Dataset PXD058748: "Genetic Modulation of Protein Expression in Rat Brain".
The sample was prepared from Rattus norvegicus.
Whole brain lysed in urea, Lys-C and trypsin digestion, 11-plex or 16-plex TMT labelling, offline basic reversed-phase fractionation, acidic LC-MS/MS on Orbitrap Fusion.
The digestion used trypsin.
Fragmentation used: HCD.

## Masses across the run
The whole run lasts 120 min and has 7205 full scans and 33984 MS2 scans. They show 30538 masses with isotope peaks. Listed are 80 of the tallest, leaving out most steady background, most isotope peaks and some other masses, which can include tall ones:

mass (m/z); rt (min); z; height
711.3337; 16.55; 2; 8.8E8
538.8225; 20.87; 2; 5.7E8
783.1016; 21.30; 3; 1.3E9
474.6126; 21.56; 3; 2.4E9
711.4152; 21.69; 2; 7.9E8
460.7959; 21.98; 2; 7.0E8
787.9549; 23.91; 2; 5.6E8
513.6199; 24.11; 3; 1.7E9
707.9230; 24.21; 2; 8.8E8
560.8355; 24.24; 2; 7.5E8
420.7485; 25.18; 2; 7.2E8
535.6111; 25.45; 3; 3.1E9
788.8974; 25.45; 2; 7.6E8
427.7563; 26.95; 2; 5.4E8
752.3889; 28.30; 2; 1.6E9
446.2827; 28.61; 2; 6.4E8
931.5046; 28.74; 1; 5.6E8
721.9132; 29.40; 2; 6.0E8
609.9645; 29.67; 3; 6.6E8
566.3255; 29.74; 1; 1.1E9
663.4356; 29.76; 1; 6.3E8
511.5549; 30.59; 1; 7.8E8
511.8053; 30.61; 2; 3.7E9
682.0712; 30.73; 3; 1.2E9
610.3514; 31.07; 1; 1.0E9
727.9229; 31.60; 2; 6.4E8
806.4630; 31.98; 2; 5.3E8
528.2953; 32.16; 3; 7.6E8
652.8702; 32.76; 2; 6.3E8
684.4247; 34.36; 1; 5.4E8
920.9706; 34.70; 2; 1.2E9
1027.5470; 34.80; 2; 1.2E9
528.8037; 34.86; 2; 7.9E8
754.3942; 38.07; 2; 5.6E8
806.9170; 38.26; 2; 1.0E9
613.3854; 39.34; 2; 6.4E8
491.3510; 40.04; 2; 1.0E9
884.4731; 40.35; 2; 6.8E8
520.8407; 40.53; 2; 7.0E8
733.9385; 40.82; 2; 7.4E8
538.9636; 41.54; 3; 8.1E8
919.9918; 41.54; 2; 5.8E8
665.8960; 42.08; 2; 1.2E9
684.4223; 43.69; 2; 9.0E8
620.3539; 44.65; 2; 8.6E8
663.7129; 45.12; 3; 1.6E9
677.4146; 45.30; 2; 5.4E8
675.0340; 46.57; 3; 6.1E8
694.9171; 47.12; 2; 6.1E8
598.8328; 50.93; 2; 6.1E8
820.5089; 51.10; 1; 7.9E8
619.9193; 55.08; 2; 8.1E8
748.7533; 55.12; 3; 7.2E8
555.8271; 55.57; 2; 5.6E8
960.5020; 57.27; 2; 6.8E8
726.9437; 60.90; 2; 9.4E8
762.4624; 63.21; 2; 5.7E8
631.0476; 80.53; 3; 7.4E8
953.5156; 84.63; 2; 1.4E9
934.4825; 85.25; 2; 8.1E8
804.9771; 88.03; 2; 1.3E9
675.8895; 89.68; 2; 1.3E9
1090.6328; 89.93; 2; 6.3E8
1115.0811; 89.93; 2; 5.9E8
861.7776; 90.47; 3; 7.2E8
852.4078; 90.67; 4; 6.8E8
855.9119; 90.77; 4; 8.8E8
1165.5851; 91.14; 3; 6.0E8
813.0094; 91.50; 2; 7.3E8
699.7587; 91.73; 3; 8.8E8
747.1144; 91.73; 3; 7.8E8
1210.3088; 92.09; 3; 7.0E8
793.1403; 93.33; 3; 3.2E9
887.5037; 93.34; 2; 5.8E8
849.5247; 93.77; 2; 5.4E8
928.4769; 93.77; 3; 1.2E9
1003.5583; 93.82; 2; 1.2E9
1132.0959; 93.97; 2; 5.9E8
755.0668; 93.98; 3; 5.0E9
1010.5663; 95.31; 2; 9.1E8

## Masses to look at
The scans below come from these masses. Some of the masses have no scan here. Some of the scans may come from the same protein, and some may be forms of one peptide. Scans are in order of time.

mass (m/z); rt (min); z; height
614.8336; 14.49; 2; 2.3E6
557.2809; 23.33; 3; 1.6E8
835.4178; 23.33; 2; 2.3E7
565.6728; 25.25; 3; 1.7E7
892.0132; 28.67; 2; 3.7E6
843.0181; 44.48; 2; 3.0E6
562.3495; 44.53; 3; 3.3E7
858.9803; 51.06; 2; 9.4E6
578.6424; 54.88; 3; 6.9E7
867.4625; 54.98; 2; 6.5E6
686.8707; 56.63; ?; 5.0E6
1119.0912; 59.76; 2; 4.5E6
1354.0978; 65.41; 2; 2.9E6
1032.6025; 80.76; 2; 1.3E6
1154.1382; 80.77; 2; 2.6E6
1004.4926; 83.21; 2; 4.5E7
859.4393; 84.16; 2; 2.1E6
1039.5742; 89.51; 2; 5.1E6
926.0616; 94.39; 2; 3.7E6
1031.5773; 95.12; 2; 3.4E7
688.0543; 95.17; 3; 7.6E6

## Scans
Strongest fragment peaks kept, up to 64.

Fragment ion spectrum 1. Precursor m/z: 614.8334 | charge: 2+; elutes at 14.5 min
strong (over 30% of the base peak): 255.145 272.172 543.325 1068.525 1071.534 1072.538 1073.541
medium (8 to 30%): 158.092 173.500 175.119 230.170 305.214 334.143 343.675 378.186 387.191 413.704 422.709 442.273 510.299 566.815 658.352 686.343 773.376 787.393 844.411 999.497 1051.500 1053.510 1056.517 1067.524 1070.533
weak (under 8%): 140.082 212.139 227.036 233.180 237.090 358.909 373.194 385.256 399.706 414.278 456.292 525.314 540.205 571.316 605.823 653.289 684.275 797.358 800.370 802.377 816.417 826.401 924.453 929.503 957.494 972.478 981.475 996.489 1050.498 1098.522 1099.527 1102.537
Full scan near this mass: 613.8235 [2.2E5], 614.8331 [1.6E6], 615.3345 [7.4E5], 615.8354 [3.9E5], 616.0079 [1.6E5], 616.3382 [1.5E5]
First choice: [TMTpro]-HEDSAIPR
How sure: 0.99
Fragment annotation: 175.119 is y1, 272.172 is y2, 385.256 is y3, 456.292 is y4, 543.325 is y5, 658.352 is y6, 787.393 is y7, 442.273 is b1, 571.316 is b2, 686.343 is b3, 773.376 is b4, 387.191 is b4^2, 844.411 is b5, 422.709 is b5^2, 957.494 is b6, 158.092 is y1-NH3, 255.145 is y2-NH3, 525.314 is y5-H2O, 378.186 is b4-H2O^2, 826.401 is b5-H2O, 413.704 is b5-H2O^2, 414.278 is a1, 816.417 is a5, 929.503 is a6, 605.823 is parent-H2O^2, 305.214 is intact tag

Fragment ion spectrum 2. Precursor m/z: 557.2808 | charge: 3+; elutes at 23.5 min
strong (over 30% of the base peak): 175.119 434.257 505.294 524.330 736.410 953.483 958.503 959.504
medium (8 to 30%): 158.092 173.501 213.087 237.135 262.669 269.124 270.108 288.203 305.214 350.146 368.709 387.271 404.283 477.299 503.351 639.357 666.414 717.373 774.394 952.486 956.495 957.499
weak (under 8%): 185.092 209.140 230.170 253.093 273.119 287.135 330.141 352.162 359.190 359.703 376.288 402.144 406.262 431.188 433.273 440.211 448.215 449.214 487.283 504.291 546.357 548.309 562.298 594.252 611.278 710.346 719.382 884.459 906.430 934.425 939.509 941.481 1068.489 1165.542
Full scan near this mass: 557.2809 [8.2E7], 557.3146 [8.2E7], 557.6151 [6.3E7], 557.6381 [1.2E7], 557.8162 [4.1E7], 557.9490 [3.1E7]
First choice: [TMTpro]-EAPDGC[Carbamidomethyl]PDHVLR
How sure: 0.99
Fragment annotation: 175.119 is y1, 288.203 is y2, 387.271 is y3, 524.330 is y4, 262.669 is y4^2, 639.357 is y5, 736.410 is y6, 368.709 is y6^2, 1068.489 is y9, 1165.542 is y10, 434.257 is b1, 505.294 is b2, 717.373 is b4, 774.394 is b5, 934.425 is b6, 158.092 is y1-NH3, 719.382 is y6-NH3, 359.703 is y6-H2O^2, 440.211 is y7-NH3^2, 487.283 is b2-H2O, 406.262 is a1, 477.299 is a2, 906.430 is a6, 185.092 is PD-CO internal, 209.140 is HV-CO internal, 213.087 is PD internal, 237.135 is HV internal, 253.093 is DH internal, 270.108 is PDG internal, 350.146 is PDH internal, 352.162 is DHV internal, 449.214 is PDHV internal, 562.298 is PDHVL internal, 305.214 is intact tag

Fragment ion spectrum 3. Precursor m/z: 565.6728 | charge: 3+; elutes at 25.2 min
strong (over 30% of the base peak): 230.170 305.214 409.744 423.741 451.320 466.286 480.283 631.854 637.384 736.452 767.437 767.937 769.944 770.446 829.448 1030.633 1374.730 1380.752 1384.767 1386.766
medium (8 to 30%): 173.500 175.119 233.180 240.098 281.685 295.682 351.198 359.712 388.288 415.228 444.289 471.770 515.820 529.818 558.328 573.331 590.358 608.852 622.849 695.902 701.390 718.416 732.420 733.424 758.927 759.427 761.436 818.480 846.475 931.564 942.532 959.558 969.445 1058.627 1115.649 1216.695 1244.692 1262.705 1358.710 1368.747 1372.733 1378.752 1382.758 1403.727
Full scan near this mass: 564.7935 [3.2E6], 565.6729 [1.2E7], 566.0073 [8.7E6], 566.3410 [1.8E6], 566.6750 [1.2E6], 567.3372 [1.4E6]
First choice: [TMTpro]-REQQRLEK[TMTpro]
How sure: 0.65
Runners-up: [TMTpro]-REQQLREK[TMTpro] [0.15]
These differ by one swap of neighbours.
Fragment annotation for the first candidate: 451.320 is y1, 590.358 is b2, 295.682 is b2^2, 718.416 is b3, 359.712 is b3^2, 846.475 is b4, 423.741 is b4^2, 558.328 is b6^2, 1244.692 is b7, 622.849 is b7^2, 1216.695 is y7-H2O, 608.852 is y7-H2O^2, 573.331 is b2-NH3, 701.390 is b3-NH3, 351.198 is b3-NH3^2, 829.448 is b4-NH3, 415.228 is b4-NH3^2, 818.480 is a4, 305.214 is intact tag

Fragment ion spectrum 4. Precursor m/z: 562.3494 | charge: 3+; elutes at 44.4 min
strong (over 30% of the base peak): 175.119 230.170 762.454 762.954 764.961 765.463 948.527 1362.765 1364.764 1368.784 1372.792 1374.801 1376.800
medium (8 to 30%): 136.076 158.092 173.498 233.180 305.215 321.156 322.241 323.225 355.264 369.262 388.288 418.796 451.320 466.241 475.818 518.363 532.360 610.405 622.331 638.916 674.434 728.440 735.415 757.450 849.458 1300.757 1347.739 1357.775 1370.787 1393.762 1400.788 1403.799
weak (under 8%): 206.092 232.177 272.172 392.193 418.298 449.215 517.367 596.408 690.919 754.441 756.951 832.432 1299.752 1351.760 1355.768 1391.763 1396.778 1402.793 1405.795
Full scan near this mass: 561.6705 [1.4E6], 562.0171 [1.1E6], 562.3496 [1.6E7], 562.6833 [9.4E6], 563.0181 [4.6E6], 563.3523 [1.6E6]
First choice: [TMTpro]-K[TMTpro]VNLGVGAYR
How sure: 0.99
Fragment annotation: 175.119 is y1, 466.241 is y4, 622.331 is y6, 735.415 is y7, 849.458 is y8, 948.527 is y9, 369.262 is b1^2, 418.796 is b2^2, 475.818 is b3^2, 532.360 is b4^2, 610.405 is b6^2, 638.916 is b7^2, 674.434 is b8^2, 158.092 is y1-NH3, 321.156 is y2-NH3, 392.193 is y3-NH3, 449.215 is y4-NH3, 832.432 is y8-NH3, 136.076 is Y immonium, 305.215 is intact tag

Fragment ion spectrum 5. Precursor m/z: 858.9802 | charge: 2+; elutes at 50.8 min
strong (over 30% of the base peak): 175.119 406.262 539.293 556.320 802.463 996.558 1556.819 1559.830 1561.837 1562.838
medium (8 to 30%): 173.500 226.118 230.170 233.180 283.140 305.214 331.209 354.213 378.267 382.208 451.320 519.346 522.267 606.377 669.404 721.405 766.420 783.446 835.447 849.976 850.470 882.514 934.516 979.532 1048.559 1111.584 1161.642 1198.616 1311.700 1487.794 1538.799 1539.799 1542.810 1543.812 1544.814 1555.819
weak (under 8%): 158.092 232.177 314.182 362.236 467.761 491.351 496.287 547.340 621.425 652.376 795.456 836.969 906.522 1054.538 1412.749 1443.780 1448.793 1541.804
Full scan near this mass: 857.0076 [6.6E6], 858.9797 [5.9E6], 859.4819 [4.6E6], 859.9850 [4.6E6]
First choice: [TMTpro]-TLSDNVNLPQGVR
How sure: 0.99
Fragment annotation: 175.119 is y1, 331.209 is y3, 556.320 is y5, 669.404 is y6, 783.446 is y7, 882.514 is y8, 996.558 is y9, 1111.584 is y10, 1198.616 is y11, 1311.700 is y12, 406.262 is b1, 519.346 is b2, 606.377 is b3, 721.405 is b4, 835.447 is b5, 934.516 is b6, 1048.559 is b7, 1161.642 is b8, 1443.780 is b11, 158.092 is y1-NH3, 314.182 is y3-NH3, 539.293 is y5-NH3, 652.376 is y6-NH3, 766.420 is y7-NH3, 979.532 is y9-NH3, 378.267 is a1, 491.351 is a2, 906.522 is a6, 849.976 is parent-H2O^2, 850.470 is parent-NH3^2, 226.118 is PQ internal, 283.140 is PQG internal, 382.208 is PQGV internal, 305.214 is intact tag

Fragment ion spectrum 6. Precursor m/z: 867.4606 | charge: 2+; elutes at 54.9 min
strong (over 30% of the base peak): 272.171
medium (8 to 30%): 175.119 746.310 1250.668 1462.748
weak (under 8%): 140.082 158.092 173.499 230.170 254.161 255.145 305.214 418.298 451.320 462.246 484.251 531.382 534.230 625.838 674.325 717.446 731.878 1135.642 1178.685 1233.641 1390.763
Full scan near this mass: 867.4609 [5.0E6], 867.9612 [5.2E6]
First choice: [TMTpro]-LIADFRDDPDPR
How sure: 0.99
Fragment annotation: 175.119 is y1, 272.171 is y2, 484.251 is y4, 418.298 is b1, 531.382 is b2, 717.446 is b4, 1135.642 is b7, 1250.668 is b8, 625.838 is b8^2, 1462.748 is b10, 731.878 is b10^2, 158.092 is y1-NH3, 254.161 is y2-H2O, 255.145 is y2-NH3, 1233.641 is b8-NH3, 534.230 is DFRD internal, 305.214 is intact tag

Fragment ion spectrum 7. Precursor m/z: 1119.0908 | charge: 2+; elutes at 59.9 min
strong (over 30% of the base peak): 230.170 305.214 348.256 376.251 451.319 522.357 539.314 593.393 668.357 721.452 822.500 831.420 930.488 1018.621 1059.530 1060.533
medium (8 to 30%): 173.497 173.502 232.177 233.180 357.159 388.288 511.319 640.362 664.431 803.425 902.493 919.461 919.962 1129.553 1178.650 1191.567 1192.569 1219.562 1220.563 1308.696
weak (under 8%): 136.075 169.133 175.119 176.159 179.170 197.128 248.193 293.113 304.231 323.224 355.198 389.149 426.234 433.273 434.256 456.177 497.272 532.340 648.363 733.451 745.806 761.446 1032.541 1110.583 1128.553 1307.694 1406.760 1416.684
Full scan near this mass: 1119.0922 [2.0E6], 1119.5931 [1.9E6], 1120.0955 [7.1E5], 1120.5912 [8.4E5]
First choice: [TMTpro]-AYEYVEC[Carbamidomethyl]PVTGAAAK[TMTpro]
How sure: 0.99
Fragment annotation: 451.319 is y1, 522.357 is y2, 593.393 is y3, 664.431 is y4, 721.452 is y5, 822.500 is y6, 1018.621 is y8, 1178.650 is y9, 1307.694 is y10, 1406.760 is y11, 376.251 is b1, 539.314 is b2, 668.357 is b3, 831.420 is b4, 930.488 is b5, 1059.530 is b6, 1219.562 is b7, 348.256 is a1, 511.319 is a2, 640.362 is a3, 803.425 is a4, 902.493 is a5, 1191.567 is a7, 1110.583 is parent-NH3^2, 169.133 is PV-CO internal, 197.128 is PV internal, 293.113 is YE internal, 355.198 is PVTG internal, 357.159 is C[Carbamidomethyl]PV internal, 389.149 is VEC[Carbamidomethyl] internal, 426.234 is PVTGA internal, 456.177 is YEY internal, 497.272 is PVTGAA internal, 136.075 is Y immonium, 305.214 is intact tag, 1192.569 is a7 isotope

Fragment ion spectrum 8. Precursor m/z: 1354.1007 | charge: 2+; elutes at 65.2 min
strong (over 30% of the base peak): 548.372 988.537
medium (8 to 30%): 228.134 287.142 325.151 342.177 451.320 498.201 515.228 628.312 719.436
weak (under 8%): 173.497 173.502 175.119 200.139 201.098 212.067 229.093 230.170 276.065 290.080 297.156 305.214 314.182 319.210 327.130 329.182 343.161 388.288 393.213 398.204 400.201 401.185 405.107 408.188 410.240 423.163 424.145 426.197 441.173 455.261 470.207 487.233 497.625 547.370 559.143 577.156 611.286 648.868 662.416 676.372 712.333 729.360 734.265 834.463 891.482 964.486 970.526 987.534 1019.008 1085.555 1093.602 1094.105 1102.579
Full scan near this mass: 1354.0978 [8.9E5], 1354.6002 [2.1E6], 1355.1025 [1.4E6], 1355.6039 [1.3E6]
First choice: [Acetyl]-MLNNLTDC[Carbamidomethyl]EDGDGGANPGDGNPK[TMTpro]
How sure: 0.99
Fragment annotation: 451.320 is y1, 548.372 is y2, 662.416 is y3, 719.436 is y4, 834.463 is y5, 891.482 is y6, 988.537 is y7, 1102.579 is y8, 287.142 is b2, 401.185 is b3, 515.228 is b4, 628.312 is b5, 729.360 is b6, 970.526 is y7-H2O, 1085.555 is y8-NH3, 498.201 is b4-NH3, 611.286 is b5-NH3, 712.333 is b6-NH3, 487.233 is a4, 200.139 is LN-CO internal, 201.098 is NN-CO internal, 228.134 is LN internal, 229.093 is NN internal, 276.065 is DC[Carbamidomethyl] internal, 290.080 is C[Carbamidomethyl]E internal, 327.130 is PGDG internal, 329.182 is NLT internal, 342.177 is LNN internal, 405.107 is DC[Carbamidomethyl]E internal, 441.173 is PGDGN internal, 455.261 is LNNL internal, 305.214 is intact tag

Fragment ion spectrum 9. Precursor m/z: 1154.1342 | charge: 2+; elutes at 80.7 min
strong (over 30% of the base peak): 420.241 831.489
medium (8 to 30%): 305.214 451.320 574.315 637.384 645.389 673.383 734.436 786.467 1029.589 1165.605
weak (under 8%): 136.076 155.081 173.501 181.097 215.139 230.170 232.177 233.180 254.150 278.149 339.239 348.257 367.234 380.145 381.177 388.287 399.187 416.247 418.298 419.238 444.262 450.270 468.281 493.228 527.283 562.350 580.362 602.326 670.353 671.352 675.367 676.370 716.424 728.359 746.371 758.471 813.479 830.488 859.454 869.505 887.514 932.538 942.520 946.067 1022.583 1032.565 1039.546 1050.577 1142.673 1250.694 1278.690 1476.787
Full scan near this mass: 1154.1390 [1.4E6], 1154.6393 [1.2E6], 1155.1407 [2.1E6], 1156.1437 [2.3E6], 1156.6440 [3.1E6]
First choice: [TMTpro]-DPGVITYDLPTPPGEK[TMTpro]
How sure: 0.99
Fragment annotation: 451.320 is y1, 580.362 is y2, 637.384 is y3, 734.436 is y4, 831.489 is y5, 932.538 is y6, 1029.589 is y7, 1142.673 is y8, 420.241 is b1, 574.315 is b3, 673.383 is b4, 786.467 is b5, 887.514 is b6, 1050.577 is b7, 1165.605 is b8, 1278.690 is b9, 1476.787 is b11, 562.350 is y2-H2O, 716.424 is y4-H2O, 813.479 is y5-H2O, 869.505 is b6-H2O, 1032.565 is b7-H2O, 645.389 is a4, 758.471 is a5, 1022.583 is a7, 1250.694 is a9, 155.081 is PG internal, 215.139 is IT internal, 254.150 is PGV internal, 367.234 is PGVI internal, 380.145 is TYD internal, 381.177 is PPGE internal, 468.281 is PGVIT internal, 493.228 is ITYD internal, 136.076 is Y immonium, 305.214 is intact tag

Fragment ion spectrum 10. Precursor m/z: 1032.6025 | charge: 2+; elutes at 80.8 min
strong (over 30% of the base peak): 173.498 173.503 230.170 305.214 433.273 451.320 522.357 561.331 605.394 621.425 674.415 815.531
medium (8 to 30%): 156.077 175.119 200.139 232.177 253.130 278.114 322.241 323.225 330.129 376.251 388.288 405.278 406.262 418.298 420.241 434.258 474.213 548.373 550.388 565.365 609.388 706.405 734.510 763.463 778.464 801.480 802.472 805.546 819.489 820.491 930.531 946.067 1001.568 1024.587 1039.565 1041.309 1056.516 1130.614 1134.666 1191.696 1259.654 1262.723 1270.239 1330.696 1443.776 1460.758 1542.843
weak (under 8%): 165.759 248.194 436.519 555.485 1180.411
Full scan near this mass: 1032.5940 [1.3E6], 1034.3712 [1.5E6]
First choice: [TMTpro]-QQLQQAEEALVAK[TMTpro]
How sure: 0.99
Fragment annotation: 451.320 is y1, 522.357 is y2, 621.425 is y3, 734.510 is y4, 805.546 is y5, 1134.666 is y8, 1262.723 is y9, 433.273 is b1, 561.331 is b2, 674.415 is b3, 802.472 is b4, 930.531 is b5, 1001.568 is b6, 1130.614 is b7, 1259.654 is b8, 1330.696 is b9, 1443.776 is b10, 1542.843 is b11, 405.278 is a1, 330.129 is AEE internal, 305.214 is intact tag

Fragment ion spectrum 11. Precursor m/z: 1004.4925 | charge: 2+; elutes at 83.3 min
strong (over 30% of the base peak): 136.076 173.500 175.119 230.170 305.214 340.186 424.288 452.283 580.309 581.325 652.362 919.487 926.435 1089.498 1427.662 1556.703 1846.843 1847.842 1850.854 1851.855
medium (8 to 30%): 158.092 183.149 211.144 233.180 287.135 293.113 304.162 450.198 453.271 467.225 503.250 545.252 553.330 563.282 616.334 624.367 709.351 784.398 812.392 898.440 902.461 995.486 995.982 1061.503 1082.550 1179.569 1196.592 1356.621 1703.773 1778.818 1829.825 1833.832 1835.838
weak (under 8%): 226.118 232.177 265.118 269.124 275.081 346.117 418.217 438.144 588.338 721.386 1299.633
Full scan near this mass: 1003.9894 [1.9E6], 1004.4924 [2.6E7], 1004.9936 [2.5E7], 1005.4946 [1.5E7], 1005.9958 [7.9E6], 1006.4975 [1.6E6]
First choice: [TMTpro]-FEAC[Carbamidomethyl]NYPLELYER
How sure: 0.99
Fragment annotation: 175.119 is y1, 304.162 is y2, 467.225 is y3, 580.309 is y4, 709.351 is y5, 919.487 is y7, 1082.550 is y8, 1196.592 is y9, 1356.621 is y10, 1427.662 is y11, 1556.703 is y12, 452.283 is b1, 581.325 is b2, 652.362 is b3, 812.392 is b4, 926.435 is b5, 1089.498 is b6, 1299.633 is b8, 158.092 is y1-NH3, 287.135 is y2-NH3, 450.198 is y3-NH3, 563.282 is y4-NH3, 902.461 is y7-NH3, 1179.569 is y9-NH3, 424.288 is a1, 553.330 is a2, 624.367 is a3, 784.398 is a4, 898.440 is a5, 1061.503 is a6, 995.486 is parent-H2O^2, 995.982 is parent-NH3^2, 183.149 is PL-CO internal, 211.144 is PL internal, 265.118 is YE-CO internal, 275.081 is C[Carbamidomethyl]N internal, 293.113 is YE internal, 340.186 is PLE internal, 346.117 is AC[Carbamidomethyl]N internal, 438.144 is C[Carbamidomethyl]NY internal, 453.271 is PLEL internal, 503.250 is YPLE internal, 616.334 is PLELY internal, 136.076 is Y immonium, 305.214 is intact tag

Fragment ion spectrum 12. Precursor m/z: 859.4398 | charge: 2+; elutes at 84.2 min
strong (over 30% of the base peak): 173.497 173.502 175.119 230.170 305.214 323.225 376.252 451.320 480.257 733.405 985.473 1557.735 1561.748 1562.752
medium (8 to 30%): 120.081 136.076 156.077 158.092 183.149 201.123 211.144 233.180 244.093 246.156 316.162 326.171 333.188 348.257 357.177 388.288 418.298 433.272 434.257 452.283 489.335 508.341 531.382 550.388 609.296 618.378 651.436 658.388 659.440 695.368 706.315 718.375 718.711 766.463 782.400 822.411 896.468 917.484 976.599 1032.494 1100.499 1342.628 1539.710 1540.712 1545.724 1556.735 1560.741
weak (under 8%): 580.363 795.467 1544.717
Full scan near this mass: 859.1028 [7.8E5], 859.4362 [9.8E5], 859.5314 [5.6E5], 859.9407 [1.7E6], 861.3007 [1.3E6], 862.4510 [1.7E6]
First choice: [TMTpro]-AIEDYVNEFSAR
How sure: 0.99
Fragment annotation: 175.119 is y1, 246.156 is y2, 333.188 is y3, 480.257 is y4, 609.296 is y5, 822.411 is y7, 985.473 is y8, 1100.499 is y9, 1342.628 is y11, 376.252 is b1, 489.335 is b2, 618.378 is b3, 733.405 is b4, 896.468 is b5, 158.092 is y1-NH3, 316.162 is y3-NH3, 706.315 is y6-NH3, 348.257 is a1, 120.081 is F immonium, 136.076 is Y immonium, 305.214 is intact tag

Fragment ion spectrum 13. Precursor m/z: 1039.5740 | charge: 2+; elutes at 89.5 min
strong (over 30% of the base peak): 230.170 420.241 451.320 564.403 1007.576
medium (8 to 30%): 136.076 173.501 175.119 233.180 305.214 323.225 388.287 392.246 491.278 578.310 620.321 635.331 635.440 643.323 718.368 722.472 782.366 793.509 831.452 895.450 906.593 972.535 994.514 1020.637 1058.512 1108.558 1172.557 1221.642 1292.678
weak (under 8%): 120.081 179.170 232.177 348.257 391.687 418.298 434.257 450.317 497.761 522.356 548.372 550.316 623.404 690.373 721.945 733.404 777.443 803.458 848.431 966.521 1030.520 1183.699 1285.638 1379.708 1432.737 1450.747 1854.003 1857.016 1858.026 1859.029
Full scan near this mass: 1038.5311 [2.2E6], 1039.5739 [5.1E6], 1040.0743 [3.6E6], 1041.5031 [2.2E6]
First choice: [TMTpro]-DASGM[Oxidation]LYNLASAIK[TMTpro]
How sure: 0.99
Fragment annotation: 451.320 is y1, 564.403 is y2, 635.440 is y3, 722.472 is y4, 793.509 is y5, 906.593 is y6, 1020.637 is y7, 1183.699 is y8, 420.241 is b1, 491.278 is b2, 578.310 is b3, 635.331 is b4, 782.366 is b5, 895.450 is b6, 1058.512 is b7, 1172.557 is b8, 1285.638 is b9, 718.368 is b5-CH4SO, 831.452 is b6-CH4SO, 994.514 is b7-CH4SO, 1108.558 is b8-CH4SO, 1221.642 is b9-CH4SO, 1292.678 is b10-CH4SO, 1379.708 is b11-CH4SO, 1450.747 is b12-CH4SO, 392.246 is a1, 550.316 is a3, 1030.520 is a7, 1007.576 is parent-CH4SO^2, 136.076 is Y immonium, 305.214 is intact tag

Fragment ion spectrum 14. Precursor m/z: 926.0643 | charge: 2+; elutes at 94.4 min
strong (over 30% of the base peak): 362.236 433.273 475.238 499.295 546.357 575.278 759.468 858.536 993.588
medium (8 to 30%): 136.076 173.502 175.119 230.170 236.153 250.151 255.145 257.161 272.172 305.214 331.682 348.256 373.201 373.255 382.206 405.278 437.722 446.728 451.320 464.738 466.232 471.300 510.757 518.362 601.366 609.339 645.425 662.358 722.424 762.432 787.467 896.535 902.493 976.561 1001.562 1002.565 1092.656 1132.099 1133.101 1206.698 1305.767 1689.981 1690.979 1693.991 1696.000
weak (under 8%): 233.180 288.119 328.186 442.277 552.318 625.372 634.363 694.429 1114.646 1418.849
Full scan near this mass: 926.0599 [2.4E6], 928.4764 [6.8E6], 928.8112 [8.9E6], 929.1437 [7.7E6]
First choice: [TMTpro]-GALVNVPPPFLGLPR
How sure: 0.99
Fragment annotation: 175.119 is y1, 272.172 is y2, 442.277 is y4, 896.535 is y8, 993.588 is y9, 1092.656 is y10, 1206.698 is y11, 1305.767 is y12, 1418.849 is y13, 362.236 is b1, 433.273 is b2, 546.357 is b3, 645.425 is b4, 759.468 is b5, 858.536 is b6, 255.145 is y2-NH3, 976.561 is y9-NH3, 405.278 is a2, 518.362 is a3, 552.318 is PPPFL internal, 609.339 is PPPFLG internal, 625.372 is PPFLGL internal, 305.214 is intact tag

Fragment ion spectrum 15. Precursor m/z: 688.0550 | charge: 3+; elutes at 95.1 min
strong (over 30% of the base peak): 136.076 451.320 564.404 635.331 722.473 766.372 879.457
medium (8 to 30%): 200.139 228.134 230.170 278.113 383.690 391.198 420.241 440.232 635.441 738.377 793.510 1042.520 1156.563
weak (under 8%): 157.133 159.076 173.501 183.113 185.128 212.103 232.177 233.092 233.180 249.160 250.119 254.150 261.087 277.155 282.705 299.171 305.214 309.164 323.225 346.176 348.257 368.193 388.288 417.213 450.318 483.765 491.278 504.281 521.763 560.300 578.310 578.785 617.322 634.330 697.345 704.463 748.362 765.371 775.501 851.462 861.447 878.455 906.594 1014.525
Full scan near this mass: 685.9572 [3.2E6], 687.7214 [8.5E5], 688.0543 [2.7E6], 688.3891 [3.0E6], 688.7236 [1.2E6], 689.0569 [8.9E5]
Compared with scan 13, this peptide measures about 15.99 Da lighter. Recurring here: that scan's b3, b4, y1, y2, y3, y4, y5 and y6. Moved by the same mass: scan 13's b5 to 766.372, b6 to 879.457, b7 to 1042.520, b8 to 1156.563.
First choice: [TMTpro]-DASGMLYNLASAIK[TMTpro]
How sure: 0.99
Fragment annotation: 451.320 is y1, 564.404 is y2, 282.705 is y2^2, 635.441 is y3, 722.473 is y4, 793.510 is y5, 906.594 is y6, 420.241 is b1, 491.278 is b2, 578.310 is b3, 635.331 is b4, 766.372 is b5, 879.457 is b6, 1042.520 is b7, 1156.563 is b8, 704.463 is y4-H2O, 775.501 is y5-H2O, 560.300 is b3-H2O, 617.322 is b4-H2O, 748.362 is b5-H2O, 861.447 is b6-H2O, 738.377 is a5, 851.462 is a6, 1014.525 is a7, 157.133 is LA-CO internal, 159.076 is AS internal, 185.128 is LA internal, 200.139 is NL-CO internal, 228.134 is NL internal, 249.160 is LY-CO internal, 250.119 is YN-CO internal, 277.155 is LY internal, 278.113 is YN internal, 299.171 is NLA internal, 391.198 is LYN internal, 504.281 is LYNL internal, 136.076 is Y immonium, 305.214 is intact tag

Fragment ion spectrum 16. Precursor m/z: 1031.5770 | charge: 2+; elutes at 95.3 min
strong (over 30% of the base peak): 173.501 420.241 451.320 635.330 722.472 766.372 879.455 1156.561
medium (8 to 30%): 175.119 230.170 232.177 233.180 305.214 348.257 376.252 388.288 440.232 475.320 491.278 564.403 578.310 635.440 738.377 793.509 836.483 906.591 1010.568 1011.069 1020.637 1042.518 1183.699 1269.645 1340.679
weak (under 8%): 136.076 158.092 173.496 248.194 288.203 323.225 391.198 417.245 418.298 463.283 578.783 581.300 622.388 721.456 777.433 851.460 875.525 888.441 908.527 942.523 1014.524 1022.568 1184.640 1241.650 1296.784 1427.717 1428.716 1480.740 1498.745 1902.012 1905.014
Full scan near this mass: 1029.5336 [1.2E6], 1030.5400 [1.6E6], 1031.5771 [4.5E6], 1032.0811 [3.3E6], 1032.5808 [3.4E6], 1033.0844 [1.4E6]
The same neutral mass as scan 15, in a different charge state and at about the same time. Recurring here: scan 15's b7, b8, y1, y2, y3, y4, y5 and y6.
First choice: [TMTpro]-DASGMLYNLASAIK[TMTpro]
How sure: 0.99
Fragment annotation: 451.320 is y1, 564.403 is y2, 635.440 is y3, 722.472 is y4, 793.509 is y5, 906.591 is y6, 1020.637 is y7, 1183.699 is y8, 1296.784 is y9, 420.241 is b1, 491.278 is b2, 578.310 is b3, 635.330 is b4, 766.372 is b5, 879.455 is b6, 1042.518 is b7, 1156.561 is b8, 1269.645 is b9, 1340.679 is b10, 1427.717 is b11, 1498.745 is b12, 777.433 is y12-H2O^2, 1480.740 is b12-H2O, 463.283 is a2, 738.377 is a5, 851.460 is a6, 1014.524 is a7, 1241.650 is a9, 1022.568 is parent-H2O^2, 391.198 is LYN internal, 136.076 is Y immonium, 305.214 is intact tag, 1428.716 is b11 isotope

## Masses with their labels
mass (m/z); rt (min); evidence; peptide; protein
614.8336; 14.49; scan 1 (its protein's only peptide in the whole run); [TMTpro]-HEDSAIPR; Cdc5l (rests on one peptide)
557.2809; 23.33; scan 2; [TMTpro]-EAPDGC[Carbamidomethyl]PDHVLR; Ncdn
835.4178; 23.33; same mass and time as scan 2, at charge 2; [TMTpro]-EAPDGC[Carbamidomethyl]PDHVLR; Ncdn
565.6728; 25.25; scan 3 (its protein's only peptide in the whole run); [TMTpro]-REQQRLEK[TMTpro] (uncertain); Otud3, if the peptide is right (rests on one peptide)
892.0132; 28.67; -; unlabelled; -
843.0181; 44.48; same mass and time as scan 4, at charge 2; [TMTpro]-K[TMTpro]VNLGVGAYR; Got1
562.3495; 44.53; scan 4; [TMTpro]-K[TMTpro]VNLGVGAYR; Got1
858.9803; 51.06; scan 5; [TMTpro]-TLSDNVNLPQGVR; Dclk1
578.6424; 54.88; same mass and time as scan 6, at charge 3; [TMTpro]-LIADFRDDPDPR; Got1
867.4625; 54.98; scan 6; [TMTpro]-LIADFRDDPDPR; Got1
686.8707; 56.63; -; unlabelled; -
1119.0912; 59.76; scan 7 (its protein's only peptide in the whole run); [TMTpro]-AYEYVEC[Carbamidomethyl]PVTGAAAK[TMTpro]; Hccs (rests on one peptide)
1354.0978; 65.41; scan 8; [Acetyl]-MLNNLTDC[Carbamidomethyl]EDGDGGANPGDGNPK[TMTpro]; Slc12a5 (or a close relative)
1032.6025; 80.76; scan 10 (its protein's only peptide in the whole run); [TMTpro]-QQLQQAEEALVAK[TMTpro]; Ikbkg (rests on one peptide)
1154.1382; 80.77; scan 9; [TMTpro]-DPGVITYDLPTPPGEK[TMTpro]; Vars1
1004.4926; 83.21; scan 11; [TMTpro]-FEAC[Carbamidomethyl]NYPLELYER; Prkcg
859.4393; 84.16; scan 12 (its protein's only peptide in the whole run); [TMTpro]-AIEDYVNEFSAR; C9 (rests on one peptide)
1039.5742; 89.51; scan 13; [TMTpro]-DASGM[Oxidation]LYNLASAIK[TMTpro]; Dclk1
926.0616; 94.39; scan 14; [TMTpro]-GALVNVPPPFLGLPR; Vars1
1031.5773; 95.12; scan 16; [TMTpro]-DASGMLYNLASAIK[TMTpro]; Dclk1
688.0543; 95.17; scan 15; [TMTpro]-DASGMLYNLASAIK[TMTpro]; Dclk1

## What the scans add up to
- Scans 4 and 6: 2 peptides of Aspartate aminotransferase, cytoplasmic (Got1, P13221). These scans cover residues 21-42 of its 413 residues.
- Scans 5, 13, 15 and 16: 2 peptides of Serine/threonine-protein kinase DCLK1 (Dclk1, A0A8I5ZWQ8). These scans cover residues 94-106 and 503-516 of its 756 residues.
- Scans 9 and 14: 2 peptides of Valine--tRNA ligase (Vars1, Q04462). These scans cover residues 274-289 and 619-633 of its 1264 residues.